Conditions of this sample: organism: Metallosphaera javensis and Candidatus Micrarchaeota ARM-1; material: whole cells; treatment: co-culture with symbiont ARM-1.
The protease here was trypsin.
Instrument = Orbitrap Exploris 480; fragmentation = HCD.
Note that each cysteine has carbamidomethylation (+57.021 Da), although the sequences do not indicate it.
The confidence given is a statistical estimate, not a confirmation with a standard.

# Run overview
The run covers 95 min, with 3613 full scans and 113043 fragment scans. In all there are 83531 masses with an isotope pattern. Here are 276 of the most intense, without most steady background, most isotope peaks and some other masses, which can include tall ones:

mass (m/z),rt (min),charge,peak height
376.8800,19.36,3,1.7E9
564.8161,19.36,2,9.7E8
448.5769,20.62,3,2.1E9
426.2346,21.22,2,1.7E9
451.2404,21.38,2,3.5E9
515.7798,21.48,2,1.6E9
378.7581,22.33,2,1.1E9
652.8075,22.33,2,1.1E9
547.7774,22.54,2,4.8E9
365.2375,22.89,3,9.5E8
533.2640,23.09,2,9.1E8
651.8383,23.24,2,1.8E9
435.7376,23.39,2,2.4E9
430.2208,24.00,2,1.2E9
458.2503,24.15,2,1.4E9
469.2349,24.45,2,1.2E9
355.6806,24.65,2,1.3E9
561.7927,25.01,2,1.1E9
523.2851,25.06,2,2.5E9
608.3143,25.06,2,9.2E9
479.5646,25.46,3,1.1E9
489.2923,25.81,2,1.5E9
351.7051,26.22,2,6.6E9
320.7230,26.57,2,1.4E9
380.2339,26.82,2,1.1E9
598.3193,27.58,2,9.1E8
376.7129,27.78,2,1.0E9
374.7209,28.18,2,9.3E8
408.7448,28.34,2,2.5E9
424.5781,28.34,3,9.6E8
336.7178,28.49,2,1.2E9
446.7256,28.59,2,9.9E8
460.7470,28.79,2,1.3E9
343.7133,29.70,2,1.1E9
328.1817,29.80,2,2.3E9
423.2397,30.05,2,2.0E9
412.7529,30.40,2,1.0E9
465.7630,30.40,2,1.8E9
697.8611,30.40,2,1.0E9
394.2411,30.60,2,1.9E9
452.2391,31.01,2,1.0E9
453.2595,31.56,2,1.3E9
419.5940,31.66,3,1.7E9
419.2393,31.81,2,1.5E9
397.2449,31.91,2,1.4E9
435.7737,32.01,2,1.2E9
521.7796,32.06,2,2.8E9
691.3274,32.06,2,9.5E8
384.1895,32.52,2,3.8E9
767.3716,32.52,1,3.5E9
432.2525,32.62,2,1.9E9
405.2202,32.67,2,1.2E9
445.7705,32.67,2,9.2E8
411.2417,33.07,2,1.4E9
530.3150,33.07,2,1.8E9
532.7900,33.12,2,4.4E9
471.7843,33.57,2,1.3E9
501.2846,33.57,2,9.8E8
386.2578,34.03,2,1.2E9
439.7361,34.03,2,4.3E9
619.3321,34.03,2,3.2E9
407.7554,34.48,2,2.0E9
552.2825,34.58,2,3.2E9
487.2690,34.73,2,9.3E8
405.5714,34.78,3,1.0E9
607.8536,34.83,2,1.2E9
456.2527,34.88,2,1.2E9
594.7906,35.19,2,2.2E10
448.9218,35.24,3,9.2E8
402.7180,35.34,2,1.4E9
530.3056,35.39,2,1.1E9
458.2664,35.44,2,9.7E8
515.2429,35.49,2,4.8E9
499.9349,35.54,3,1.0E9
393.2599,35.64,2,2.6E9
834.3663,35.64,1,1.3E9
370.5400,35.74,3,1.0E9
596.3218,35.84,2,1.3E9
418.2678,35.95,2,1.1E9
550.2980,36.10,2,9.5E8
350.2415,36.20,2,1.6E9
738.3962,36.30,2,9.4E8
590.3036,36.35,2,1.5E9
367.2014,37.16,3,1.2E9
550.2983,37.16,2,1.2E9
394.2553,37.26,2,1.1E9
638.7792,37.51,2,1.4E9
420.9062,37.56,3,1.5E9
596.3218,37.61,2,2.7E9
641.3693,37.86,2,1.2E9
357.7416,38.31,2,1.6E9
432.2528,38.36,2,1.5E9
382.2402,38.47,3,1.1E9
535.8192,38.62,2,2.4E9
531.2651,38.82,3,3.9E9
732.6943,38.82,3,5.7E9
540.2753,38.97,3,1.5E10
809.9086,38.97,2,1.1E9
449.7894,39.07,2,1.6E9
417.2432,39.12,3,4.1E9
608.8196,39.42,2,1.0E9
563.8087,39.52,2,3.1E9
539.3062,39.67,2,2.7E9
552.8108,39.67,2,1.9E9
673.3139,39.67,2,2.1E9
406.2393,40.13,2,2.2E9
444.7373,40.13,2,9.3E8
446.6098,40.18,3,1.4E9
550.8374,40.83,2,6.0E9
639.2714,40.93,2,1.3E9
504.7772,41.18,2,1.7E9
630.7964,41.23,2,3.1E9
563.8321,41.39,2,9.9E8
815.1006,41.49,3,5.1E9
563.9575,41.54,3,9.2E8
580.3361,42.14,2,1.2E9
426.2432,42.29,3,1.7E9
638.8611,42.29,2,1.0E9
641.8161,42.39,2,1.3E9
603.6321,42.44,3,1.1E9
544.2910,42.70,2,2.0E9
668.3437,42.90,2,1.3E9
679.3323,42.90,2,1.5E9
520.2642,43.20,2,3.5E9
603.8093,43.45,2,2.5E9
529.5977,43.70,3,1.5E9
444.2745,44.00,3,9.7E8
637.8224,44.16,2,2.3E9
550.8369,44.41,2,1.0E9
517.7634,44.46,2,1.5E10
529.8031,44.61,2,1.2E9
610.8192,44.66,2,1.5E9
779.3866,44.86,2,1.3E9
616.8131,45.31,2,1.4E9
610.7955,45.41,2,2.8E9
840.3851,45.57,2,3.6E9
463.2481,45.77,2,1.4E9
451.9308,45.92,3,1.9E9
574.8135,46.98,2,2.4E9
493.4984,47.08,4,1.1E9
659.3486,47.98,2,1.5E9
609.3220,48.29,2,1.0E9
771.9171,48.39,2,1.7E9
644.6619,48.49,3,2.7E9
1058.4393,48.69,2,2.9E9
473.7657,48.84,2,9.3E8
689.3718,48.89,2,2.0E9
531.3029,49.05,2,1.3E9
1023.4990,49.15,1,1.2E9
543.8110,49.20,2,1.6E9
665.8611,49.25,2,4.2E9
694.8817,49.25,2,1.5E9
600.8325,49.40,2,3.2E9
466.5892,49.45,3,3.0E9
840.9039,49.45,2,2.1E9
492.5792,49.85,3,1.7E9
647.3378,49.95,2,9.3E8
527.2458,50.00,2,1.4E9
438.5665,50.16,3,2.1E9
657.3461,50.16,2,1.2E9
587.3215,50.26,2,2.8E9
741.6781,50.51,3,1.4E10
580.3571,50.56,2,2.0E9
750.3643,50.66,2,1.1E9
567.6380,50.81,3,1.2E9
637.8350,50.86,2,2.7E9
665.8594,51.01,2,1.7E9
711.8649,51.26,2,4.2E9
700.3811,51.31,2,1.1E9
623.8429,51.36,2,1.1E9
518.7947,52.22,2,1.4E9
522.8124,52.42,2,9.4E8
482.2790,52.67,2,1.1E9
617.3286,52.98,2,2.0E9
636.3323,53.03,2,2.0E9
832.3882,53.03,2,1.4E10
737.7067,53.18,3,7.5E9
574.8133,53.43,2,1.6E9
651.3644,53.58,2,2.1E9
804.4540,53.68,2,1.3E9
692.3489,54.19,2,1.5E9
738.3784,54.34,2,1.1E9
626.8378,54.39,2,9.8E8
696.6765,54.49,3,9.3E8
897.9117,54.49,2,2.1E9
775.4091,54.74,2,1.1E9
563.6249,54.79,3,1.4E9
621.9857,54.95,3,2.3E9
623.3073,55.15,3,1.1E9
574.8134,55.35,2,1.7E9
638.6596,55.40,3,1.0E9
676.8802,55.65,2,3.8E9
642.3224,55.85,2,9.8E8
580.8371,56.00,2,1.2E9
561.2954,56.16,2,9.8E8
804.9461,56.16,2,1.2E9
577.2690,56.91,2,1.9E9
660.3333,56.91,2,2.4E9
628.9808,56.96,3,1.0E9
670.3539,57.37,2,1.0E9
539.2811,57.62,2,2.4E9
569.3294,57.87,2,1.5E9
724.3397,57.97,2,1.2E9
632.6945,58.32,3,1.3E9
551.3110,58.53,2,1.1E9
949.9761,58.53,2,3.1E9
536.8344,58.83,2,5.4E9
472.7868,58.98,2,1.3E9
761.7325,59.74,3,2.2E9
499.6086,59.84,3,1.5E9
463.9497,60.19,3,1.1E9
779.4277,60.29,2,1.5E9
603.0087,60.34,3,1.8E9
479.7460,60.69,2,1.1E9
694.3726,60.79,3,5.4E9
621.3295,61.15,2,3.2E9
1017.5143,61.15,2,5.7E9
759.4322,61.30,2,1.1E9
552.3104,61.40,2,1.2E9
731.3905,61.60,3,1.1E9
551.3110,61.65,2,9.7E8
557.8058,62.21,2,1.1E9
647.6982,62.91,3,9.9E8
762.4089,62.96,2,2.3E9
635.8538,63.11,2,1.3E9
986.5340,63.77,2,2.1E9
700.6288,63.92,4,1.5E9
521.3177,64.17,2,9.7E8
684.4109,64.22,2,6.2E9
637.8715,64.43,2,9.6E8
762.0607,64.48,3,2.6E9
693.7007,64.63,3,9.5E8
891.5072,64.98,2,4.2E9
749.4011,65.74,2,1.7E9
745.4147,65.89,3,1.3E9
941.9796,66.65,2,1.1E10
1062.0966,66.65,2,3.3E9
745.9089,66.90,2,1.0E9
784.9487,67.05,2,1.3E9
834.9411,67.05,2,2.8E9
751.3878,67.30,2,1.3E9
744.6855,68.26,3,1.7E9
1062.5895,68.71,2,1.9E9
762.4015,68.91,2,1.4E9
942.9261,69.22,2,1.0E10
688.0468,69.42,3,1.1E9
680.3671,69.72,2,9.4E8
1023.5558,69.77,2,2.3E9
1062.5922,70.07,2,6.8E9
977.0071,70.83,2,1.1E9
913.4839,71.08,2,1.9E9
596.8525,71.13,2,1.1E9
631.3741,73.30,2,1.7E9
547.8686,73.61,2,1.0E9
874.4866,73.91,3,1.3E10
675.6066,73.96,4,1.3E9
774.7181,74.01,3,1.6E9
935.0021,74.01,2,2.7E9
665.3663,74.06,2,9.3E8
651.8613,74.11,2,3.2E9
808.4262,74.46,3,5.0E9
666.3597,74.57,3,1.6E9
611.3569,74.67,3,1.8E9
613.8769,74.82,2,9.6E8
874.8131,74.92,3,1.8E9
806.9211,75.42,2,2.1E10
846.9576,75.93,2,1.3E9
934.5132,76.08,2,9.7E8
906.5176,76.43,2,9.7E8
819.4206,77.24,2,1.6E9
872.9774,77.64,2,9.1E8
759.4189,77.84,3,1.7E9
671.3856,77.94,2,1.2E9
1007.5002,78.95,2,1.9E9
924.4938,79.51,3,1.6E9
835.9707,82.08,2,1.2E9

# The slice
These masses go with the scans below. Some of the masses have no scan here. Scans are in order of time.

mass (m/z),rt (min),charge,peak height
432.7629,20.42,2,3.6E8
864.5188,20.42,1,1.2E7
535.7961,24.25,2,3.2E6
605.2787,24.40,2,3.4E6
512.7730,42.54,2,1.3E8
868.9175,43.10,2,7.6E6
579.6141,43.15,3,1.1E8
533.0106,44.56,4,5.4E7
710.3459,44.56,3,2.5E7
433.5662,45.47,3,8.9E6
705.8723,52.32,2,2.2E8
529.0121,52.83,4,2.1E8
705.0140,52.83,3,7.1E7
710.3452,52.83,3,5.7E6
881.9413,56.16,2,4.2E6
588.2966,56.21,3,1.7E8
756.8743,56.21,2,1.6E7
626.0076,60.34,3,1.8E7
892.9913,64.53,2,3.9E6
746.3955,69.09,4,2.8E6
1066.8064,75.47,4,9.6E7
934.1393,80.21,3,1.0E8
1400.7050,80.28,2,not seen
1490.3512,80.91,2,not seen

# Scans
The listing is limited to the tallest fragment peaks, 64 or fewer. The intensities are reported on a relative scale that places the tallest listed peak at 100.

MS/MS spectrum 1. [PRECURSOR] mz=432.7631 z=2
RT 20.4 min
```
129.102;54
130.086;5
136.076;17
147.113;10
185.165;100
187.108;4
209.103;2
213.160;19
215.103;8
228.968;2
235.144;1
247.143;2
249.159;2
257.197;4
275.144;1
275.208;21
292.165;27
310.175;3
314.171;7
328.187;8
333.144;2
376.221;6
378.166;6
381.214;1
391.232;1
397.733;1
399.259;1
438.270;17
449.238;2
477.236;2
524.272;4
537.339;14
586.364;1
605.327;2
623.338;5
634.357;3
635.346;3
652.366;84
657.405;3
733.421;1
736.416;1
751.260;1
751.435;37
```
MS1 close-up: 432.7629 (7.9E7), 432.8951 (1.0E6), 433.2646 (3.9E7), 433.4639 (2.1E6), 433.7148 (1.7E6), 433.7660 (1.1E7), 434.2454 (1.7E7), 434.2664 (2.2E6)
Proposed peptide: LVDVYKK
Confidence: 95%
Peak labels: 129.10 [y1-H2O] | 130.09 [y1-NH3] | 136.08 [immonium Y] | 147.11 [y1] | 185.17 [a2] | 187.11 [internal-VD-CO] | 213.16 [b2] | 215.10 [internal-VD] | 257.20 [y2-H2O] | 275.21 [y2] | 292.17 [internal-YK] | 310.18 [b3-H2O] | 314.17 [internal-VDV] | 328.19 [b3] | 376.22 [y6++] | 378.17 [internal-DVY] | 391.23 [internal-VYK] | 438.27 [y3] | 477.24 [internal-VDVY] | 537.34 [y4] | 634.36 [y5-H2O] | 652.37 [y5] | 733.42 [y6-H2O] | 751.44 [y6]

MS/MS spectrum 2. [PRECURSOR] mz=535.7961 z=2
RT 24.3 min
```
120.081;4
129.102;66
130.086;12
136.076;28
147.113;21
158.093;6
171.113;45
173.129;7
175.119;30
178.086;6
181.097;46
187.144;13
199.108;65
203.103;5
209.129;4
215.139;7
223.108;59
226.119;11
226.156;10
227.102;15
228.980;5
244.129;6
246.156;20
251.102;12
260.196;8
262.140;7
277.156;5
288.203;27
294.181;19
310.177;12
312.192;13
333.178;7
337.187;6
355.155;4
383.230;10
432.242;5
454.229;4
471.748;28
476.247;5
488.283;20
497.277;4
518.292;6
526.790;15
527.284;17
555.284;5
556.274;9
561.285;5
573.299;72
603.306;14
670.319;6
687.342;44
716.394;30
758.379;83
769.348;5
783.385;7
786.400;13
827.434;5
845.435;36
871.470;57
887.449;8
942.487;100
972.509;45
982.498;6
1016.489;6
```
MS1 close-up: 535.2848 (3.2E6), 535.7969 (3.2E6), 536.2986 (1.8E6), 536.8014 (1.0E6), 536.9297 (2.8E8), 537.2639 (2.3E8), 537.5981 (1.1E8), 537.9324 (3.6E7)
Proposed peptide: KPELDAEIR
Confidence: 99%
Peak labels: 158.09 [y1-NH3] | 175.12 [y1] | 209.13 [b2-NH3] | 226.16 [b2] | 288.20 [y2] | 337.19 [b3-H2O] | 471.75 [y8++] | 488.28 [y4] | 526.79 [precursor-H2O++] | 527.28 [precursor-NH3++] | 603.31 [y5] | 716.39 [y6] | 783.39 [b7] | 845.44 [y7] | 942.49 [y8]

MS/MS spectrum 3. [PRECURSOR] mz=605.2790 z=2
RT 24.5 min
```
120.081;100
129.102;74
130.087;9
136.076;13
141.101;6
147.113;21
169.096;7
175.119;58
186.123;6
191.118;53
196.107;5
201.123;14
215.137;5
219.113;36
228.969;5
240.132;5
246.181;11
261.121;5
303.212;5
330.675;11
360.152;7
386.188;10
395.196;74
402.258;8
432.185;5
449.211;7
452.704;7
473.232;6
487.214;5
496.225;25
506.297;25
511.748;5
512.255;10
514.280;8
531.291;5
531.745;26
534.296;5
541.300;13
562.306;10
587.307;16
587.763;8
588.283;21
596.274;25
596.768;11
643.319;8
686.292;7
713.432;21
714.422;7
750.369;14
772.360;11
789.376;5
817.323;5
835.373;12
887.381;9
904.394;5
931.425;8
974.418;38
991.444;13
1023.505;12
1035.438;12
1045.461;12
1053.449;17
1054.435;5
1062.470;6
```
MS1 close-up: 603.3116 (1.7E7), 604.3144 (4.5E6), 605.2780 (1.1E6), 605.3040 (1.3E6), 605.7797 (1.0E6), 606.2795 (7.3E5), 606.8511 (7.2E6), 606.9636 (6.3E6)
Proposed peptide: FASDEEEARR
Confidence: 99%
Peak labels: 120.08 [immonium F] | 175.12 [y1] | 191.12 [a2] | 219.11 [b2] | 330.68 [y5++] | 386.19 [y6-H2O++] | 395.20 [y6++] | 402.26 [y3] | 452.70 [y7++] | 496.23 [y8++] | 531.75 [y9++] | 596.27 [precursor-H2O++] | 596.77 [precursor-NH3++] | 643.32 [y5-NH3] | 772.36 [y6-NH3] | 887.38 [y7-NH3] | 974.42 [y8-NH3] | 991.44 [y8] | 1035.44 [b9] | 1045.46 [y9-NH3] | 1062.47 [y9]

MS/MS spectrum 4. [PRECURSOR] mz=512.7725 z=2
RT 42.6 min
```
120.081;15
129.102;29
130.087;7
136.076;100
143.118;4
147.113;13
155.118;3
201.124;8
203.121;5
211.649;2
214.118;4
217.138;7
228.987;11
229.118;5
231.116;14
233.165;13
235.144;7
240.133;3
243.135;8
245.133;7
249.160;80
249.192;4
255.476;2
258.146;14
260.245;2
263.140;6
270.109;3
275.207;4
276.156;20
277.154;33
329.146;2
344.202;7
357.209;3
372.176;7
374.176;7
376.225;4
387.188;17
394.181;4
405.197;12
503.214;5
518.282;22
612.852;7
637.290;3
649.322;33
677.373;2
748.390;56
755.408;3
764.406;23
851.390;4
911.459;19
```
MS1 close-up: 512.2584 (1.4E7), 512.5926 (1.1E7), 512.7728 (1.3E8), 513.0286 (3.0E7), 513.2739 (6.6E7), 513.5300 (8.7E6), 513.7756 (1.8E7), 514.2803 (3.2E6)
Proposed peptide: LYVMLEEK
Confidence: 99%
Peak labels: 129.10 [y1-H2O] | 130.09 [y1-NH3] | 136.08 [immonium Y] | 147.11 [y1] | 203.12 [internal-VM-CO] | 217.14 [internal-ML-CO] | 231.12 [internal-VM] | 235.14 [internal-YV-CO] | 243.14 [internal-LE] | 245.13 [internal-ML] | 249.16 [a2] | 258.15 [y2-H2O] | 263.14 [internal-YV] | 276.16 [y2] | 277.15 [b2] | 344.20 [internal-VML] | 372.18 [internal-LEE] | 374.18 [internal-MLE] | 376.23 [b3] | 387.19 [y3-H2O] | 394.18 [internal-YVM] | 405.20 [y3] | 503.21 [internal-MLEE] | 518.28 [y4] | 649.32 [y5] | 748.39 [y6] | 911.46 [y7]

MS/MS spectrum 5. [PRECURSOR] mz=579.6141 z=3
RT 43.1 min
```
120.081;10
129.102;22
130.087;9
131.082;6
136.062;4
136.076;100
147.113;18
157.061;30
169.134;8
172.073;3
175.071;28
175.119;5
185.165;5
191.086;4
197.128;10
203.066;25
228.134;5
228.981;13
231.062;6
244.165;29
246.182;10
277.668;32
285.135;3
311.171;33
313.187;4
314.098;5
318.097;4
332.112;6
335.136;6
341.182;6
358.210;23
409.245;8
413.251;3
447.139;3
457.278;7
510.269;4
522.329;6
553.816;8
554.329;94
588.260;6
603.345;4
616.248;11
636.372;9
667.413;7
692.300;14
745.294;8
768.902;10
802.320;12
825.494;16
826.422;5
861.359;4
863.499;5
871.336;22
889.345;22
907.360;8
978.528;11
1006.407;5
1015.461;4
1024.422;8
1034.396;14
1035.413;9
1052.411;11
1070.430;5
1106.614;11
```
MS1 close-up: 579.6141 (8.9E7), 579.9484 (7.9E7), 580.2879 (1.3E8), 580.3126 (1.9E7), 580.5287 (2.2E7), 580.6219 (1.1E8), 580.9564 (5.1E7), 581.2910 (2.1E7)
Proposed peptide: EGYFHEGSYLPVNPK
Confidence: 99%
Peak labels: 120.08 [immonium F] | 129.10 [y1-H2O] | 130.09 [y1-NH3] | 136.08 [immonium Y] | 147.11 [y1] | 169.13 [internal-PV-CO] | 197.13 [internal-PV] | 244.17 [y2] | 277.67 [y5++] | 285.14 [internal-FH] | 311.17 [internal-PVN] | 341.18 [y3-NH3] | 358.21 [y3] | 457.28 [y4] | 554.33 [y5] | 616.25 [b5-H2O] | 667.41 [y6] | 745.29 [b6-H2O] | 802.32 [b7-H2O] | 889.35 [b8-H2O] | 907.36 [b8] | 1052.41 [b9-H2O] | 1070.43 [b9]

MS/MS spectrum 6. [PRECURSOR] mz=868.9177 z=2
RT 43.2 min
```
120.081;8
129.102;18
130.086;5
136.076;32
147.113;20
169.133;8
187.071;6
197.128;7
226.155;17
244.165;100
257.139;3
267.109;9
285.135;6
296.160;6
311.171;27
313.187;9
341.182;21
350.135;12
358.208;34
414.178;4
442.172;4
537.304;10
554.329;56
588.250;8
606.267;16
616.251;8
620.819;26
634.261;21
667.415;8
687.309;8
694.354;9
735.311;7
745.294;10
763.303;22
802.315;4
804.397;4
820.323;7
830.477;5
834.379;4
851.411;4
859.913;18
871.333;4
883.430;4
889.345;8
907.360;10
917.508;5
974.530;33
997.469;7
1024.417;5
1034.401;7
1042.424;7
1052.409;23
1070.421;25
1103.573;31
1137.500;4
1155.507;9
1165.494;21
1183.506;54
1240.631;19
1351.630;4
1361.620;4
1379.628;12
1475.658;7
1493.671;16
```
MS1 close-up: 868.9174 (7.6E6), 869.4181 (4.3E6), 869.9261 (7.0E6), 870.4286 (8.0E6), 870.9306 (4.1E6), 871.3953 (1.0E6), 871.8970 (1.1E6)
The same neutral mass as scan 5, at another charge and at about the same time. Recurring here: that scan's b8, b9, y1, y2, y3, y5 and y6.
Proposed peptide: EGYFHEGSYLPVNPK
Confidence: 99%
Peak labels: 120.08 [immonium F] | 129.10 [y1-H2O] | 130.09 [y1-NH3] | 136.08 [immonium Y] | 147.11 [y1] | 169.13 [internal-PV-CO] | 187.07 [b2] | 197.13 [internal-PV] | 226.16 [y2-H2O] | 244.17 [y2] | 257.14 [internal-FH-CO] | 267.11 [internal-HE] | 285.14 [internal-FH] | 311.17 [internal-PVN] | 341.18 [y3-NH3] | 350.14 [b3] | 358.21 [y3] | 414.18 [internal-FHE] | 537.30 [y5-NH3] | 554.33 [y5] | 606.27 [a5] | 616.25 [b5-H2O] | 620.82 [y11++] | 634.26 [b5] | 667.42 [y6] | 694.35 [y12++] | 735.31 [a6] | 745.29 [b6-H2O] | 763.30 [b6] | 802.32 [b7-H2O] | 804.40 [y14++] | 820.32 [b7] | 830.48 [y7] | 859.91 [precursor-H2O++] | 889.35 [b8-H2O] | 907.36 [b8] | 917.51 [y8] | 974.53 [y9] | 1042.42 [a9] | 1052.41 [b9-H2O] | 1070.42 [b9] | 1103.57 [y10] | 1155.51 [a10] | 1165.49 [b10-H2O] | 1183.51 [b10] | 1240.63 [y11] | 1351.63 [a12] | 1361.62 [b12-H2O] | 1379.63 [b12] | 1475.66 [b13-H2O] | 1493.67 [b13]

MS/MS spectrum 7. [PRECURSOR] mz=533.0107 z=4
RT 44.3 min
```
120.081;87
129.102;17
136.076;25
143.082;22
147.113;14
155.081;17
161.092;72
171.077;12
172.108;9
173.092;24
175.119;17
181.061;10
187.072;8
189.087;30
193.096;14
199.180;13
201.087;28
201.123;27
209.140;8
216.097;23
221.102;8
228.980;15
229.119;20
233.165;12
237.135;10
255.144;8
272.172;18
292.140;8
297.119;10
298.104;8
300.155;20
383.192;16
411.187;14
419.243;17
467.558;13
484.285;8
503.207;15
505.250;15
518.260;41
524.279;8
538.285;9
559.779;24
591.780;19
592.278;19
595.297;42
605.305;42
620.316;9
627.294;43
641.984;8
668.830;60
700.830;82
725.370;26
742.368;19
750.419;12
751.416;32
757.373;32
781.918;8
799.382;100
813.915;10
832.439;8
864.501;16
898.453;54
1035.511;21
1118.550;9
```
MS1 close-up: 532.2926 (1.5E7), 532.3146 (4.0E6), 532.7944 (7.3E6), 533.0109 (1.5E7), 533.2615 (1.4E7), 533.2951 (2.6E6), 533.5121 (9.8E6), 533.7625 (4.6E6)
Proposed peptide: TSQADLLFAM(ox)HVGHGEFPR
Confidence: 99%
Peak labels: 120.08 [immonium F] | 161.09 [a2] | 171.08 [b2-H2O] | 175.12 [y1] | 187.07 [internal-AD] | 189.09 [b2] | 201.12 [internal-DL-CO] | 209.14 [internal-HV-CO] | 216.10 [internal-SQ] | 229.12 [internal-DL] | 237.14 [internal-HV] | 255.14 [y2-NH3] | 272.17 [y2] | 300.16 [y8+++] | 419.24 [y3] | 467.56 [y12+++] | 503.21 [b5] | 505.25 [y13+++] | 518.26 [y9++] | 559.78 [y10-CH4SO++] | 591.78 [y10++] | 592.28 [y10++ isotope] | 595.30 [y11-CH4SO++] | 605.31 [y5] | 627.29 [y11++] | 668.83 [y12-CH4SO++] | 700.83 [y12++] | 725.37 [y13-CH4SO++] | 742.37 [y6] | 757.37 [y13++] | 781.92 [y14-CH4SO++] | 799.38 [y7] | 813.92 [y14++] | 898.45 [y8] | 1035.51 [y9] | 1118.55 [y10-CH4SO]

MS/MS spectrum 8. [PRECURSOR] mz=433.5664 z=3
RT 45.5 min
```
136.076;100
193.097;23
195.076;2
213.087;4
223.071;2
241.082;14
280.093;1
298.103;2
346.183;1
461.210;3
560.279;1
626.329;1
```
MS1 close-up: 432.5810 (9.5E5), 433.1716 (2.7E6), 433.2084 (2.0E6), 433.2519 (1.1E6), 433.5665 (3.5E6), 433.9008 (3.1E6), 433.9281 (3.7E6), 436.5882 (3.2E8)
Proposed peptide: EFHLVLVDNGR
Confidence: 90%
Peak labels: 346.18 [y3] | 461.21 [y4] | 560.28 [y5] | 626.33 [b5]

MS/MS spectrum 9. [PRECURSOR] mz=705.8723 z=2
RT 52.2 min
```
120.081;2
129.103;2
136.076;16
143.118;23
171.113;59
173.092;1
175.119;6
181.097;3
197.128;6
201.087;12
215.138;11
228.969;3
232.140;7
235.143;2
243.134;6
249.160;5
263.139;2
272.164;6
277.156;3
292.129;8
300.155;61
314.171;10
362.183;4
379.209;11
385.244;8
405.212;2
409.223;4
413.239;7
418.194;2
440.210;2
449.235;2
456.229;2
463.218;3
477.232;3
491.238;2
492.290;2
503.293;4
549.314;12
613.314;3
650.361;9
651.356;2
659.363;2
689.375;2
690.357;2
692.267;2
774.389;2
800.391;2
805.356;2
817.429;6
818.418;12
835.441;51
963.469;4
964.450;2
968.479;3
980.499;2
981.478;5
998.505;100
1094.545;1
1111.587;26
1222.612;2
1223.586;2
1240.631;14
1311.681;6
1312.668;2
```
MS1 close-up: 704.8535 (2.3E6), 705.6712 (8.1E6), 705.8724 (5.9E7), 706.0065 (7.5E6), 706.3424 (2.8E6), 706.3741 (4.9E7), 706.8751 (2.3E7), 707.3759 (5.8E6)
Proposed peptide: VAEIYQGTGIFGR
Confidence: 99%
Peak labels: 120.08 [immonium F] | 136.08 [immonium Y] | 143.12 [a2] | 171.11 [b2] | 173.09 [internal-AE-CO] | 175.12 [y1] | 201.09 [internal-AE] | 215.14 [internal-EI-CO] | 232.14 [y2] | 243.13 [internal-EI] | 249.16 [internal-IY-CO] | 277.16 [internal-IY] | 292.13 [internal-YQ] | 300.16 [b3] | 314.17 [internal-AEI] | 362.18 [y3-NH3] | 379.21 [y3] | 385.24 [a4] | 405.21 [internal-IYQ] | 409.22 [y8-H2O++] | 413.24 [b4] | 477.23 [internal-AEIY] | 491.24 [y9-NH3++] | 492.29 [y4] | 549.31 [y5] | 650.36 [y6] | 689.38 [y7-H2O] | 690.36 [y7-NH3] | 817.43 [y8-H2O] | 818.42 [y8-NH3] | 835.44 [y8] | 980.50 [y9-H2O] | 981.48 [y9-NH3] | 998.51 [y9] | 1111.59 [y10] | 1222.61 [y11-H2O] | 1240.63 [y11]

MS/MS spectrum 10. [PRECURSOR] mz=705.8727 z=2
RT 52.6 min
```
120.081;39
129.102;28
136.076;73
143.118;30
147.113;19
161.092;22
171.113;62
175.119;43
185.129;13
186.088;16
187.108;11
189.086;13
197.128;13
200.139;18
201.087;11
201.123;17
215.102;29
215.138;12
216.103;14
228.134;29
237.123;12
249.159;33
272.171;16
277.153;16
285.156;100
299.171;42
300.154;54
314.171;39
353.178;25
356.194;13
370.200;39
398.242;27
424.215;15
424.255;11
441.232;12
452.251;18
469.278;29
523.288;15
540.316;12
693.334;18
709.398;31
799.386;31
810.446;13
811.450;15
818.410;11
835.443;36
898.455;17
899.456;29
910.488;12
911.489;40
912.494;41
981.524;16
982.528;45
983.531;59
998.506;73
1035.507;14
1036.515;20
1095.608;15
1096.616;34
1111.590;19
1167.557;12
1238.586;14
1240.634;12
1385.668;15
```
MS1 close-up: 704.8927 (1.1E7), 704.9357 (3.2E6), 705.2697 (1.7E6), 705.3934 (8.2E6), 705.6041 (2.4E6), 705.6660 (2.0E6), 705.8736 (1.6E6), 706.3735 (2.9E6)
The same precursor as scan 9 and at about the same time. The peaks in common include scan 9's b2, b3, y1, y8, y9, y10 and y11.
Proposed peptide: VAEIYQGTGIFGR
Confidence: 90%
Peak labels: 120.08 [immonium F] | 136.08 [immonium Y] | 143.12 [a2] | 171.11 [b2] | 175.12 [y1] | 300.15 [b3] | 314.17 [internal-AEI] | 818.41 [y8-NH3] | 835.44 [y8] | 998.51 [y9] | 1111.59 [y10] | 1240.63 [y11]

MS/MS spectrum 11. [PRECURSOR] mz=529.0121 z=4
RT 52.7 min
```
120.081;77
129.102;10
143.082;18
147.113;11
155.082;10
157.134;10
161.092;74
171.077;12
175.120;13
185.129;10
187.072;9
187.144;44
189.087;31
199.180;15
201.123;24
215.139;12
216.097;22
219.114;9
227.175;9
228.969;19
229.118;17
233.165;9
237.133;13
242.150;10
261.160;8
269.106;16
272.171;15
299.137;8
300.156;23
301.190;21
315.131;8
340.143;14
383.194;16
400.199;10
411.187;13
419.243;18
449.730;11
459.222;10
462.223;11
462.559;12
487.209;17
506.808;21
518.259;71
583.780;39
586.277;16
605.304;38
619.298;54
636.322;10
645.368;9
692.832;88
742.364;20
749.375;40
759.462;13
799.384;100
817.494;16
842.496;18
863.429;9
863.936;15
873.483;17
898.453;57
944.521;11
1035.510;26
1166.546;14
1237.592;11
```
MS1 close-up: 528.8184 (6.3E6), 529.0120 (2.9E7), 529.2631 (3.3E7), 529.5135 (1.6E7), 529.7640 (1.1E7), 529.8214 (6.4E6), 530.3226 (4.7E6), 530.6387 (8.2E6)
Against scan 7, this peptide measures about 15.99 Da lighter. Recurring here: scan 7's y3, y5, y6, y7, y8, y8+++, y9 and y9++. Moved by the same mass, divided by the ion's charge: scan 7's y10++ to 583.78, y11++ to 619.30, y12++ to 692.83, y12+++ to 462.22, y13++ to 749.38.
Proposed peptide: TSQADLLFAMHVGHGEFPR
Confidence: 99%
Peak labels: 120.08 [immonium F] | 161.09 [a2] | 171.08 [b2-H2O] | 175.12 [y1] | 187.07 [internal-AD] | 189.09 [b2] | 199.18 [internal-LL-CO] | 201.12 [internal-DL-CO] | 216.10 [internal-SQ] | 219.11 [internal-FA] | 227.18 [internal-LL] | 229.12 [internal-DL] | 233.17 [internal-LF-CO] | 237.13 [internal-HV] | 261.16 [internal-LF] | 269.11 [internal-MH] | 272.17 [y2] | 299.14 [b3-H2O] | 300.16 [y8+++] | 315.13 [internal-QAD] | 340.14 [internal-AMH] | 400.20 [y7++] | 419.24 [y3] | 449.73 [y8++] | 462.22 [y12+++] | 462.56 [y12+++ isotope] | 487.21 [internal-FAMH] | 518.26 [y9++] | 583.78 [y10++] | 605.30 [y5] | 619.30 [y11++] | 692.83 [y12++] | 742.36 [y6] | 749.38 [y13++] | 799.38 [y7] | 863.43 [y15++] | 863.94 [y15++ isotope] | 898.45 [y8] | 1035.51 [y9] | 1166.55 [y10] | 1237.59 [y11]

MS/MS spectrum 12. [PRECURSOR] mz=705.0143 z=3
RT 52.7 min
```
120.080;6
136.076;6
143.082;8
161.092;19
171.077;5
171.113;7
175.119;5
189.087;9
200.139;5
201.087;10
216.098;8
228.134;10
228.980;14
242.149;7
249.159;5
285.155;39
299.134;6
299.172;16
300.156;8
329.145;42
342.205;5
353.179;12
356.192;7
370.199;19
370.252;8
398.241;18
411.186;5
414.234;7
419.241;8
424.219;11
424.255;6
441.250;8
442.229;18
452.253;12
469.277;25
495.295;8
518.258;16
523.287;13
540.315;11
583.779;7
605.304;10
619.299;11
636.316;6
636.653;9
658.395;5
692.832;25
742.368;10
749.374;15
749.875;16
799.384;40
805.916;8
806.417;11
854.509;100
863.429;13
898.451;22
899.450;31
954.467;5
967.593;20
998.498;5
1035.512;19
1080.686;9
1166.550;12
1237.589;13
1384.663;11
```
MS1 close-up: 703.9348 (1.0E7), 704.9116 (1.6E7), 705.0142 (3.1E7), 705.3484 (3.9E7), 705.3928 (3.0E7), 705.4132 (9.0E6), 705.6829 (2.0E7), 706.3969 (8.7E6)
Same neutral mass as scan 11, in a different charge state and at about the same time. The peaks in common include that scan's y9++, y10, y10++, y11, y11++, y12++, y13++ and y15++.
Proposed peptide: TSQADLLFAMHVGHGEFPR
Confidence: 99%
Peak labels: 120.08 [immonium F] | 161.09 [a2] | 171.08 [b2-H2O] | 175.12 [y1] | 189.09 [b2] | 299.13 [b3-H2O] | 300.16 [internal-ADL] | 419.24 [y3] | 518.26 [y9++] | 583.78 [y10++] | 605.30 [y5] | 619.30 [y11++] | 692.83 [y12++] | 742.37 [y6] | 749.37 [y13++] | 749.88 [y13++ isotope] | 799.38 [y7] | 805.92 [y14++] | 806.42 [y14++ isotope] | 863.43 [y15++] | 898.45 [y8] | 954.47 [y17-NH3++] | 1035.51 [y9] | 1166.55 [y10] | 1237.59 [y11] | 1384.66 [y12]

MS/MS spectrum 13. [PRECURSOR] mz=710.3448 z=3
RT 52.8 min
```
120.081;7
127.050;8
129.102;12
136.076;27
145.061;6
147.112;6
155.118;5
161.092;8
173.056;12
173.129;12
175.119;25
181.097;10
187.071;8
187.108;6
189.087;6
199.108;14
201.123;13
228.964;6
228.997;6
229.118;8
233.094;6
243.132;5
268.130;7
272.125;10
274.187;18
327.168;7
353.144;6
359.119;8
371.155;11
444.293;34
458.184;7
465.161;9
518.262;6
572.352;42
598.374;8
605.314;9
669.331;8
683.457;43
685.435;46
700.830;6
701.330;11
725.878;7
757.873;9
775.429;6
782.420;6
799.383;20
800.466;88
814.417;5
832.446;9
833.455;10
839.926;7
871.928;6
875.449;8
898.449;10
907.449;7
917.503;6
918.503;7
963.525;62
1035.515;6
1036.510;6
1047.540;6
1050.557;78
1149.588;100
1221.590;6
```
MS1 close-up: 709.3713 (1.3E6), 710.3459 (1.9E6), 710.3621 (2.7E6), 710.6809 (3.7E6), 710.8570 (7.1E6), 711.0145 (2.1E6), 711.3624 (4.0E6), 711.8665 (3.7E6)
The same neutral mass as scan 7, in a different charge state, but 8 min later. The peaks in common include scan 7's b2, y1, y7, y8, y9, y9++ and y12++.
Proposed peptide: TSQADLLFAM(ox)HVGHGEFPR
Confidence: 90%
Peak labels: 120.08 [immonium F] | 161.09 [a2] | 175.12 [y1] | 189.09 [b2] | 371.16 [b4-NH3] | 518.26 [y9++] | 700.83 [y12++] | 799.38 [y7] | 898.45 [y8] | 1035.52 [y9] | 1036.51 [y9 isotope]

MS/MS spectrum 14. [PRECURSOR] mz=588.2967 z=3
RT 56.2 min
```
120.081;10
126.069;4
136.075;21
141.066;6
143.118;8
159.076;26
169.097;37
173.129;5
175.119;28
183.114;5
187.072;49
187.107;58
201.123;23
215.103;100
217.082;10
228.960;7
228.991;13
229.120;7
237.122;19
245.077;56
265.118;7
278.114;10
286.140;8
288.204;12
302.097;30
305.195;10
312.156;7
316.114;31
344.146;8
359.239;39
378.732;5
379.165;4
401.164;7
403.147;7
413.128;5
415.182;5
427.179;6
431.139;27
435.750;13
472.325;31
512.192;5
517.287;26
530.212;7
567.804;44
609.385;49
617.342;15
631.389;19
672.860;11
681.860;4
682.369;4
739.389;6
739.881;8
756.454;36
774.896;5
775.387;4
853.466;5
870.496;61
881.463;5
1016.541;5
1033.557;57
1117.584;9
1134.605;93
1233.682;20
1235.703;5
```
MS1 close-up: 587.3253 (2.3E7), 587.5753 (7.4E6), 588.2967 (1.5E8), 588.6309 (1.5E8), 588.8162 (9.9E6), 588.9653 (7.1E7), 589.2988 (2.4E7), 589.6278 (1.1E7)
Proposed peptide: VDADEVTYNFHIALR
Confidence: 90%
Next best: VDADEVTYNFHIAIR (10%)
Leucine and isoleucine cannot be told apart here.
Peak labels (best match): 120.08 [immonium F] | 136.08 [immonium Y] | 159.08 [internal-DA-CO] | 173.13 [internal-VT-CO] | 175.12 [y1] | 183.11 [internal-VT-H2O] | 187.07 [internal-DA] | 187.11 [a2] | 201.12 [internal-VT] | 215.10 [b2] | 217.08 [internal-DE-CO] | 229.12 [internal-EV] | 237.12 [internal-TY-CO] | 245.08 [internal-DE] | 265.12 [internal-TY] | 278.11 [internal-YN] | 286.14 [b3] | 288.20 [y2] | 302.10 [internal-DAD] | 305.20 [y5++] | 316.11 [internal-ADE] | 344.15 [internal-DEV] | 359.24 [y3] | 378.73 [y6++] | 379.17 [internal-TYN] | 401.16 [b4] | 415.18 [internal-ADEV] | 431.14 [internal-DADE] | 435.75 [y7++] | 472.33 [y4] | 512.19 [b5-H2O] | 517.29 [y8++] | 530.21 [b5] | 567.80 [y9++] | 609.39 [y5] | 617.34 [y10++] | 672.86 [y11-H2O++] | 681.86 [y11++] | 756.45 [y6] | 774.90 [y13++] | 853.47 [y7-NH3] | 870.50 [y7] | 1016.54 [y8-NH3] | 1033.56 [y8] | 1117.58 [y9-NH3] | 1134.61 [y9] | 1233.68 [y10]

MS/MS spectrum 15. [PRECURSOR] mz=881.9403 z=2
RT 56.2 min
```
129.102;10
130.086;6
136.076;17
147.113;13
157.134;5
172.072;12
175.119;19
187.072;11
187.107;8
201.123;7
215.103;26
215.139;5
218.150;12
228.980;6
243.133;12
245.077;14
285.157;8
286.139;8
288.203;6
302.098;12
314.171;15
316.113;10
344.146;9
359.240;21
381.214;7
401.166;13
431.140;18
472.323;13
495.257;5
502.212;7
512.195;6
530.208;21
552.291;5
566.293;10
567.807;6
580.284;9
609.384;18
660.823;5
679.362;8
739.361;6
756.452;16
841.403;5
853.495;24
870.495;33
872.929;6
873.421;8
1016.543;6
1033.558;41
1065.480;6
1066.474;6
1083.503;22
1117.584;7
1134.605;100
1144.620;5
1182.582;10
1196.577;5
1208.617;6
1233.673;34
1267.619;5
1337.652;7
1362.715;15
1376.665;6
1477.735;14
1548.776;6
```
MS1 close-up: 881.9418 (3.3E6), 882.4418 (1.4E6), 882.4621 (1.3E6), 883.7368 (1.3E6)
The same neutral mass as scan 14, at another charge and at about the same time. The peaks in common include that scan's y4, y5, y6, y7, y8, y9, y9++ and y10.
Proposed peptide: VDADEVTYNFHIALR
Confidence: 90%
Next best: VDADEVTYNFHIAIR (10%)
Leucine and isoleucine cannot be told apart here.
Peak labels (best match): 136.08 [immonium Y] | 175.12 [y1] | 187.07 [internal-DA] | 187.11 [a2] | 201.12 [internal-VT] | 215.10 [b2] | 245.08 [internal-DE] | 286.14 [b3] | 288.20 [y2] | 302.10 [internal-DAD] | 316.11 [internal-ADE] | 344.15 [internal-DEV] | 359.24 [y3] | 401.17 [b4] | 431.14 [internal-DADE] | 472.32 [y4] | 502.21 [a5] | 512.20 [b5-H2O] | 530.21 [b5] | 567.81 [y9++] | 609.38 [y5] | 756.45 [y6] | 870.50 [y7] | 872.93 [precursor-H2O++] | 873.42 [precursor-NH3++] | 1033.56 [y8] | 1117.58 [y9-NH3] | 1134.61 [y9] | 1233.67 [y10] | 1362.72 [y11] | 1477.74 [y12] | 1548.78 [y13]

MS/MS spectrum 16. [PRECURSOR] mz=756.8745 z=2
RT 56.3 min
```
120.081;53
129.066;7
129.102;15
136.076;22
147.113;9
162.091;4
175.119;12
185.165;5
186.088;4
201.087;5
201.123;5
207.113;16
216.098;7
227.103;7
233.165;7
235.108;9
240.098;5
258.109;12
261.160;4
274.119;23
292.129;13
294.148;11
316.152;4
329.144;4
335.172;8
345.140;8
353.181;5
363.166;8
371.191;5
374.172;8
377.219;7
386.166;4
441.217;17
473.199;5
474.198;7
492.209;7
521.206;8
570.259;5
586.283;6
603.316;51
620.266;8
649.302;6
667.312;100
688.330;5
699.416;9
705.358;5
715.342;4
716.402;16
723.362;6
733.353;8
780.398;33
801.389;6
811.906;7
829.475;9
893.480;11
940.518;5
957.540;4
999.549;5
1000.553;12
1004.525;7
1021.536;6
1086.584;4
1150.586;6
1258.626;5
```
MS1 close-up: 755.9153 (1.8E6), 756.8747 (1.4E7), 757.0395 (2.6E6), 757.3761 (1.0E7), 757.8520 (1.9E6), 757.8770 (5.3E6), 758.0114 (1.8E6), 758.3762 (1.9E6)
Proposed peptide: FSGAEQIIPEFM(ox)K
Confidence: 99%
Peak labels: 120.08 [immonium F] | 129.07 [internal-GA] | 129.10 [y1-H2O] | 147.11 [y1] | 201.09 [internal-AE] | 207.11 [a2] | 216.10 [internal-SGA] | 227.10 [internal-PE] | 235.11 [b2] | 240.10 [internal-EQ-H2O] | 258.11 [internal-EQ] | 274.12 [b3-H2O] | 292.13 [b3] | 294.15 [y2] | 329.14 [internal-AEQ] | 335.17 [a4] | 345.14 [internal-SGAE] | 353.18 [internal-EQI-H2O] | 363.17 [b4] | 371.19 [internal-EQI] | 374.17 [internal-PEF] | 377.22 [y3-CH4SO] | 386.17 [internal-GAEQ] | 441.22 [y3] | 474.20 [b5-H2O] | 492.21 [b5] | 521.21 [internal-PEFM(ox)] | 570.26 [y4] | 603.32 [y5-CH4SO] | 620.27 [b6] | 649.30 [y5-H2O] | 667.31 [y5] | 705.36 [a7] | 715.34 [b7-H2O] | 716.40 [y6-CH4SO] | 733.35 [b7] | 780.40 [y6] | 893.48 [y7] | 957.54 [y8-CH4SO] | 1021.54 [y8] | 1086.58 [y9-CH4SO] | 1150.59 [y9]

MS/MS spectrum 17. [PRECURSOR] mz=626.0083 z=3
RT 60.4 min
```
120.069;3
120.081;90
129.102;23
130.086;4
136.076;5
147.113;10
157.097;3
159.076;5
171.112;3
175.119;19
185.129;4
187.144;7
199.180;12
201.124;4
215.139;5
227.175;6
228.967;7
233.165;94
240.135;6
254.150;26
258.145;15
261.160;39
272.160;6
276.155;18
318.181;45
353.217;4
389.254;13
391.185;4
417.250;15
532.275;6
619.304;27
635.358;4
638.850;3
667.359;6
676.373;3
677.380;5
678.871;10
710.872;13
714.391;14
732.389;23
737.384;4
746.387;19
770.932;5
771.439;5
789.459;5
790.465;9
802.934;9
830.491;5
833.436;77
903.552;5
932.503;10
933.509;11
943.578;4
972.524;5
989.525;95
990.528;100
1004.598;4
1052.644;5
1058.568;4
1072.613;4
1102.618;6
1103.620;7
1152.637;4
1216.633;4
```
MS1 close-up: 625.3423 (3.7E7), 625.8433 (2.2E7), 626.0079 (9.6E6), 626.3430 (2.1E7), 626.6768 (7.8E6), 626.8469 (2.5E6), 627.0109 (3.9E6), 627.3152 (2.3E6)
Proposed peptide: GTIIASGGM(ox)ELAK(me)LIDEK
Confidence: 80%
Next best: GTIIASGGM(ox)ELAKLID(me)EK (5%)
Same sequence; the site is what is uncertain.
Peak labels (best match): 129.10 [y1-H2O] | 130.09 [y1-NH3] | 147.11 [y1] | 159.08 [b2] | 254.15 [b3-H2O] | 258.15 [y2-H2O] | 272.16 [b3] | 276.16 [y2] | 391.19 [y3] | 635.36 [y12-CH4SO++] | 638.85 [y11++] | 667.36 [y12++] | 678.87 [y13-CH4SO++] | 710.87 [y13++] | 714.39 [y14-CH4SO++] | 737.38 [y14-H2O++] | 746.39 [y14++] | 770.93 [y15-CH4SO++] | 771.44 [y15-CH4SO++ isotope] | 802.93 [y15++] | 830.49 [y7] | 943.58 [y8] | 1072.61 [y9]

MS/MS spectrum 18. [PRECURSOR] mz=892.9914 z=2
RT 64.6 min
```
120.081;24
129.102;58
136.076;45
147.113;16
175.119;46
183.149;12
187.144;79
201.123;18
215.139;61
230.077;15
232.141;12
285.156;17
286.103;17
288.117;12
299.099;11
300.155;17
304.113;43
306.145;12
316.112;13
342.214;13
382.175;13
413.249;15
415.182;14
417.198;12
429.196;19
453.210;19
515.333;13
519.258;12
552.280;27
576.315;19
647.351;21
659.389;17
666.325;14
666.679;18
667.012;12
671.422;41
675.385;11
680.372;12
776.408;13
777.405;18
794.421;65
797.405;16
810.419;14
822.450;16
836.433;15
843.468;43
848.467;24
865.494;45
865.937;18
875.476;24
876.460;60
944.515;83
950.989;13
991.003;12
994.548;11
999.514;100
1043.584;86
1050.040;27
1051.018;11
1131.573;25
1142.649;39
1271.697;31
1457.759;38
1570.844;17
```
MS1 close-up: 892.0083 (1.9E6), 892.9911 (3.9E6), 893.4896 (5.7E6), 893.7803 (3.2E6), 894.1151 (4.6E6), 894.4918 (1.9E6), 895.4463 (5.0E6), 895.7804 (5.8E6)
Proposed peptide: TILGEEVVTGDGVLLNR
Confidence: 99%
Peak labels: 175.12 [y1] | 187.14 [a2] | 215.14 [b2] | 230.08 [internal-GDG] | 300.16 [internal-LGE] | 316.11 [internal-GEE] | 415.18 [internal-GEEV] | 429.20 [internal-LGEE] | 515.33 [y4] | 671.42 [y6] | 777.41 [y15-NH3++] | 843.47 [y8] | 944.52 [y9] | 1043.58 [y10] | 1142.65 [y11] | 1271.70 [y12] | 1457.76 [y14] | 1570.84 [y15]

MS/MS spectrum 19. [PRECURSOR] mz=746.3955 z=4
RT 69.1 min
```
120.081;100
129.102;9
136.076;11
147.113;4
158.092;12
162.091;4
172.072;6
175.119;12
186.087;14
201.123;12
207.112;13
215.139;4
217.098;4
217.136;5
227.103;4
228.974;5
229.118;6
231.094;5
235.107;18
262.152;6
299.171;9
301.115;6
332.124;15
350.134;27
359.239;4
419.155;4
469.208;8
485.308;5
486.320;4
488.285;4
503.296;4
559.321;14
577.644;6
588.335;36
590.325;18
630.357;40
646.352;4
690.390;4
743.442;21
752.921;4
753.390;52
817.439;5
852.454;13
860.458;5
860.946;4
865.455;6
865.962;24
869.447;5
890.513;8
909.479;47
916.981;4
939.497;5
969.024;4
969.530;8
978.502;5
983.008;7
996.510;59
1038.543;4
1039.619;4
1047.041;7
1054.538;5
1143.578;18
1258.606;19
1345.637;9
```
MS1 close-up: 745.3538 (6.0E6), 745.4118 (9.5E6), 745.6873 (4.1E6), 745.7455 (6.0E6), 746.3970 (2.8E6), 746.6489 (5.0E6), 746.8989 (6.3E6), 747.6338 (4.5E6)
Proposed peptide: EVELFKQNVDLHTPSLNQFIAAEAIR
Confidence: 90%
Peak labels: 120.08 [immonium F] | 158.09 [y1-NH3] | 175.12 [y1] | 201.12 [a2] | 229.12 [b2] | 359.24 [y3] | 488.29 [y4] | 559.32 [y5] | 630.36 [y6] | 743.44 [y7] | 869.45 [b15++] | 890.51 [y8] | 916.98 [b16-H2O++] | 939.50 [y17-H2O++] | 983.01 [b17++] | 1047.04 [b18++]

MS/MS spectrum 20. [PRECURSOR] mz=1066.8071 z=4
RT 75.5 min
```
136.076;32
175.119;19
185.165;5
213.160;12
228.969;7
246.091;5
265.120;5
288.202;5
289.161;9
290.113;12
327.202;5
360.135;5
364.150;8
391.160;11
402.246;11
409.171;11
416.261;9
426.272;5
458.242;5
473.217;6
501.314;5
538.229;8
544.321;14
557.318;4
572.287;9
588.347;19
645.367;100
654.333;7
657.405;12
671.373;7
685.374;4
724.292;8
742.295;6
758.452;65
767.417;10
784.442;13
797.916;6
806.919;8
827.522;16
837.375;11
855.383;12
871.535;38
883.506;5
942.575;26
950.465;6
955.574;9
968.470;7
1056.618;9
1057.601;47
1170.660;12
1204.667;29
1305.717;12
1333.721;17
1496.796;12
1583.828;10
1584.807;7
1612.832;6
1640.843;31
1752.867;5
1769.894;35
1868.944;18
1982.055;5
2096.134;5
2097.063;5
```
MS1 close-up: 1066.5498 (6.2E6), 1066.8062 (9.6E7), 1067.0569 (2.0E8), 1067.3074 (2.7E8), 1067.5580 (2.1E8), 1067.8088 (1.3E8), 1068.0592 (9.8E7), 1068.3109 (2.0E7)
Proposed peptide: no reliable match

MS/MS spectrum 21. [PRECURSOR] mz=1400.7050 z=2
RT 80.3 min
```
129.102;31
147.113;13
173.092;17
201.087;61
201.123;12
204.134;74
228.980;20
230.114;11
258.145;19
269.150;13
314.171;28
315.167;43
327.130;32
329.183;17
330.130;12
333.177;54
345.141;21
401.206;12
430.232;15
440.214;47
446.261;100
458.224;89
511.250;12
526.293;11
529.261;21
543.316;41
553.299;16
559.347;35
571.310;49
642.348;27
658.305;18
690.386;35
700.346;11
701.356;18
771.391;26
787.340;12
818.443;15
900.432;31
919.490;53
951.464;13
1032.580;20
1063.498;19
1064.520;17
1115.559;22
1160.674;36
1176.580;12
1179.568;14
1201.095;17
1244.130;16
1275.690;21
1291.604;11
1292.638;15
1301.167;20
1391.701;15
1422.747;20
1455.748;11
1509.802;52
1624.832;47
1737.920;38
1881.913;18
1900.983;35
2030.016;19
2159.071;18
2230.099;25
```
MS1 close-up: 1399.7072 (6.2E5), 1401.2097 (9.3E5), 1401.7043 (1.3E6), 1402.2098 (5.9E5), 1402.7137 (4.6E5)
Proposed peptide: AEISGIAEEYLDSFDKITQMILEGK
Confidence: 99%
Peak labels: 129.10 [y1-H2O] | 147.11 [y1] | 173.09 [a2] | 201.09 [b2] | 201.12 [internal-IS] | 204.13 [y2] | 230.11 [internal-TQ] | 258.15 [internal-ISG] | 314.17 [b3] | 315.17 [y3-H2O] | 329.18 [internal-SGIA] | 330.13 [internal-AEE] | 333.18 [y3] | 401.21 [b4] | 430.23 [a5] | 440.21 [b5-H2O] | 446.26 [y4] | 458.22 [b5] | 543.32 [a6] | 553.30 [b6-H2O] | 559.35 [y5] | 571.31 [b6] | 642.35 [b7] | 690.39 [y6] | 771.39 [b8] | 818.44 [y7] | 900.43 [b9] | 919.49 [y8] | 1032.58 [y9] | 1063.50 [b10] | 1115.56 [y19++] | 1160.67 [y10] | 1176.58 [b11] | 1244.13 [y22++] | 1275.69 [y11] | 1291.60 [b12] | 1391.70 [precursor-H2O++] | 1509.80 [y13] | 1624.83 [y14] | 1737.92 [y15] | 1881.91 [b17] | 1900.98 [y16] | 2030.02 [y17] | 2159.07 [y18] | 2230.10 [y19]

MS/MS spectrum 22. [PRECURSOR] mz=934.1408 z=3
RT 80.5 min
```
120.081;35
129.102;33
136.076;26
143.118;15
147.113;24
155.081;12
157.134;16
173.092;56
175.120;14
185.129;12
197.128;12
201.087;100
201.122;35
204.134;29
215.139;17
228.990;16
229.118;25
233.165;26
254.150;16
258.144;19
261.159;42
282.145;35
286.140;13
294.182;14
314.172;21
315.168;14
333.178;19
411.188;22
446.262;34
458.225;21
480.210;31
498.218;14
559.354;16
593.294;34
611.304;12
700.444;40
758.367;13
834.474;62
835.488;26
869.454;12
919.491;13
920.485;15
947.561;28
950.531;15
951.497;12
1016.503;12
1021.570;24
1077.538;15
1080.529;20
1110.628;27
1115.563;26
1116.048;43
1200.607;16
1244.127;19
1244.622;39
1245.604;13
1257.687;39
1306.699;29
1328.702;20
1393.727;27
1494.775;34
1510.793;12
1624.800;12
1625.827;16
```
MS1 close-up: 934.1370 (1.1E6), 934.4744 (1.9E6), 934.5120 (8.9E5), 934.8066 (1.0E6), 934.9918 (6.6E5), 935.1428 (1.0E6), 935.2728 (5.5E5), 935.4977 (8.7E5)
The same neutral mass as scan 21, in a different charge state and at about the same time. Recurring here: scan 21's y1, y2, y3, y4, y5, y8, y19++ and y22++.
Proposed peptide: AEISGIAEEYLDSFDKITQMILEGK
Confidence: 99%
Peak labels: 120.08 [immonium F] | 129.10 [y1-H2O] | 136.08 [immonium Y] | 147.11 [y1] | 173.09 [a2] | 201.09 [b2] | 204.13 [y2] | 258.14 [internal-ISG] | 314.17 [b3] | 315.17 [y3-H2O] | 333.18 [y3] | 446.26 [y4] | 458.23 [b5] | 559.35 [y5] | 869.45 [y15++] | 919.49 [y8] | 1115.56 [y19++] | 1200.61 [y21++] | 1244.13 [y22++] | 1244.62 [y22++ isotope] | 1257.69 [y11-H2O]

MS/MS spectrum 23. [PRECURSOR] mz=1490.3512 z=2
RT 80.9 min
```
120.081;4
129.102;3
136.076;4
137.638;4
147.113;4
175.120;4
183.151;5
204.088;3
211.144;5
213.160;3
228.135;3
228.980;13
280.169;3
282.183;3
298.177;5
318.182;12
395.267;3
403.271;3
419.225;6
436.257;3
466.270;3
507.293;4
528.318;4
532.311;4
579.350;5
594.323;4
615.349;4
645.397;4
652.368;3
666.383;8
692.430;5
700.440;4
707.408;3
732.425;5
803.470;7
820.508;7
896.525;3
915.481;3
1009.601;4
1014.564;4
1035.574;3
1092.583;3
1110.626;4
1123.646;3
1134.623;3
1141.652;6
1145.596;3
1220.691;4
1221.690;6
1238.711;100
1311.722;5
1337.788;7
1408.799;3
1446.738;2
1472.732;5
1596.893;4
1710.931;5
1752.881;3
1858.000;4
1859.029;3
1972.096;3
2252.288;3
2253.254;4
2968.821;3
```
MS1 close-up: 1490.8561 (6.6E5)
Proposed peptide: FGLLPLSPAILFNSTAVPPQIASLLSQGK
Confidence: 99%
Peak labels: 120.08 [immonium F] | 129.10 [y1-H2O] | 147.11 [y1] | 183.15 [internal-LP-CO] | 211.14 [internal-LP] | 282.18 [internal-PAI] | 298.18 [internal-PLS] | 318.18 [b3] | 395.27 [internal-PAIL] | 419.23 [y4] | 436.26 [internal-PPQI] | 466.27 [internal-PLSPA] | 507.29 [internal-PPQIA] | 528.32 [b5] | 532.31 [y5] | 579.35 [internal-PLSPAI] | 594.32 [internal-PPQIAS] | 645.40 [y6] | 732.43 [y7] | 803.47 [y8] | 896.53 [b9] | 1009.60 [b10] | 1123.65 [y11-H2O] | 1141.65 [y11] | 1220.69 [y12-H2O] | 1221.69 [y12-NH3] | 1238.71 [y12] | 1337.79 [y13] | 1408.80 [y14] | 1596.89 [y16] | 1710.93 [y17] | 1858.00 [y18] | 2252.29 [y22]

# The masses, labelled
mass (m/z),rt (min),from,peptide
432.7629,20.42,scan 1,LVDVYKK
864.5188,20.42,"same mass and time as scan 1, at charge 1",LVDVYKK
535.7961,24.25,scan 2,KPELDAEIR
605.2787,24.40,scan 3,FASDEEEARR
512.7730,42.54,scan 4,LYVMLEEK
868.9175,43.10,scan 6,EGYFHEGSYLPVNPK
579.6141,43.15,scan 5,EGYFHEGSYLPVNPK
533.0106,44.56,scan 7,TSQADLLFAM(ox)HVGHGEFPR
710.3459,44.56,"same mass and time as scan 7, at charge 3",TSQADLLFAM(ox)HVGHGEFPR
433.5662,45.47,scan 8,EFHLVLVDNGR
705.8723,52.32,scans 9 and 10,VAEIYQGTGIFGR
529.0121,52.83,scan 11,TSQADLLFAMHVGHGEFPR
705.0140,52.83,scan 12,TSQADLLFAMHVGHGEFPR
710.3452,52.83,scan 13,TSQADLLFAM(ox)HVGHGEFPR
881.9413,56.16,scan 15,VDADEVTYNFHIALR
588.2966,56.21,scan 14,VDADEVTYNFHIALR
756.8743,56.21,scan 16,FSGAEQIIPEFM(ox)K
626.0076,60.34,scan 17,GTIIASGGM(ox)ELAK(me)LIDEK (site uncertain)
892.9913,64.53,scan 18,TILGEEVVTGDGVLLNR
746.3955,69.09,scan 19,EVELFKQNVDLHTPSLNQFIAAEAIR
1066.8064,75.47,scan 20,unassigned
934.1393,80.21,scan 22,AEISGIAEEYLDSFDKITQMILEGK
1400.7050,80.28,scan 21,AEISGIAEEYLDSFDKITQMILEGK
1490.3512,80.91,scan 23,FGLLPLSPAILFNSTAVPPQIASLLSQGK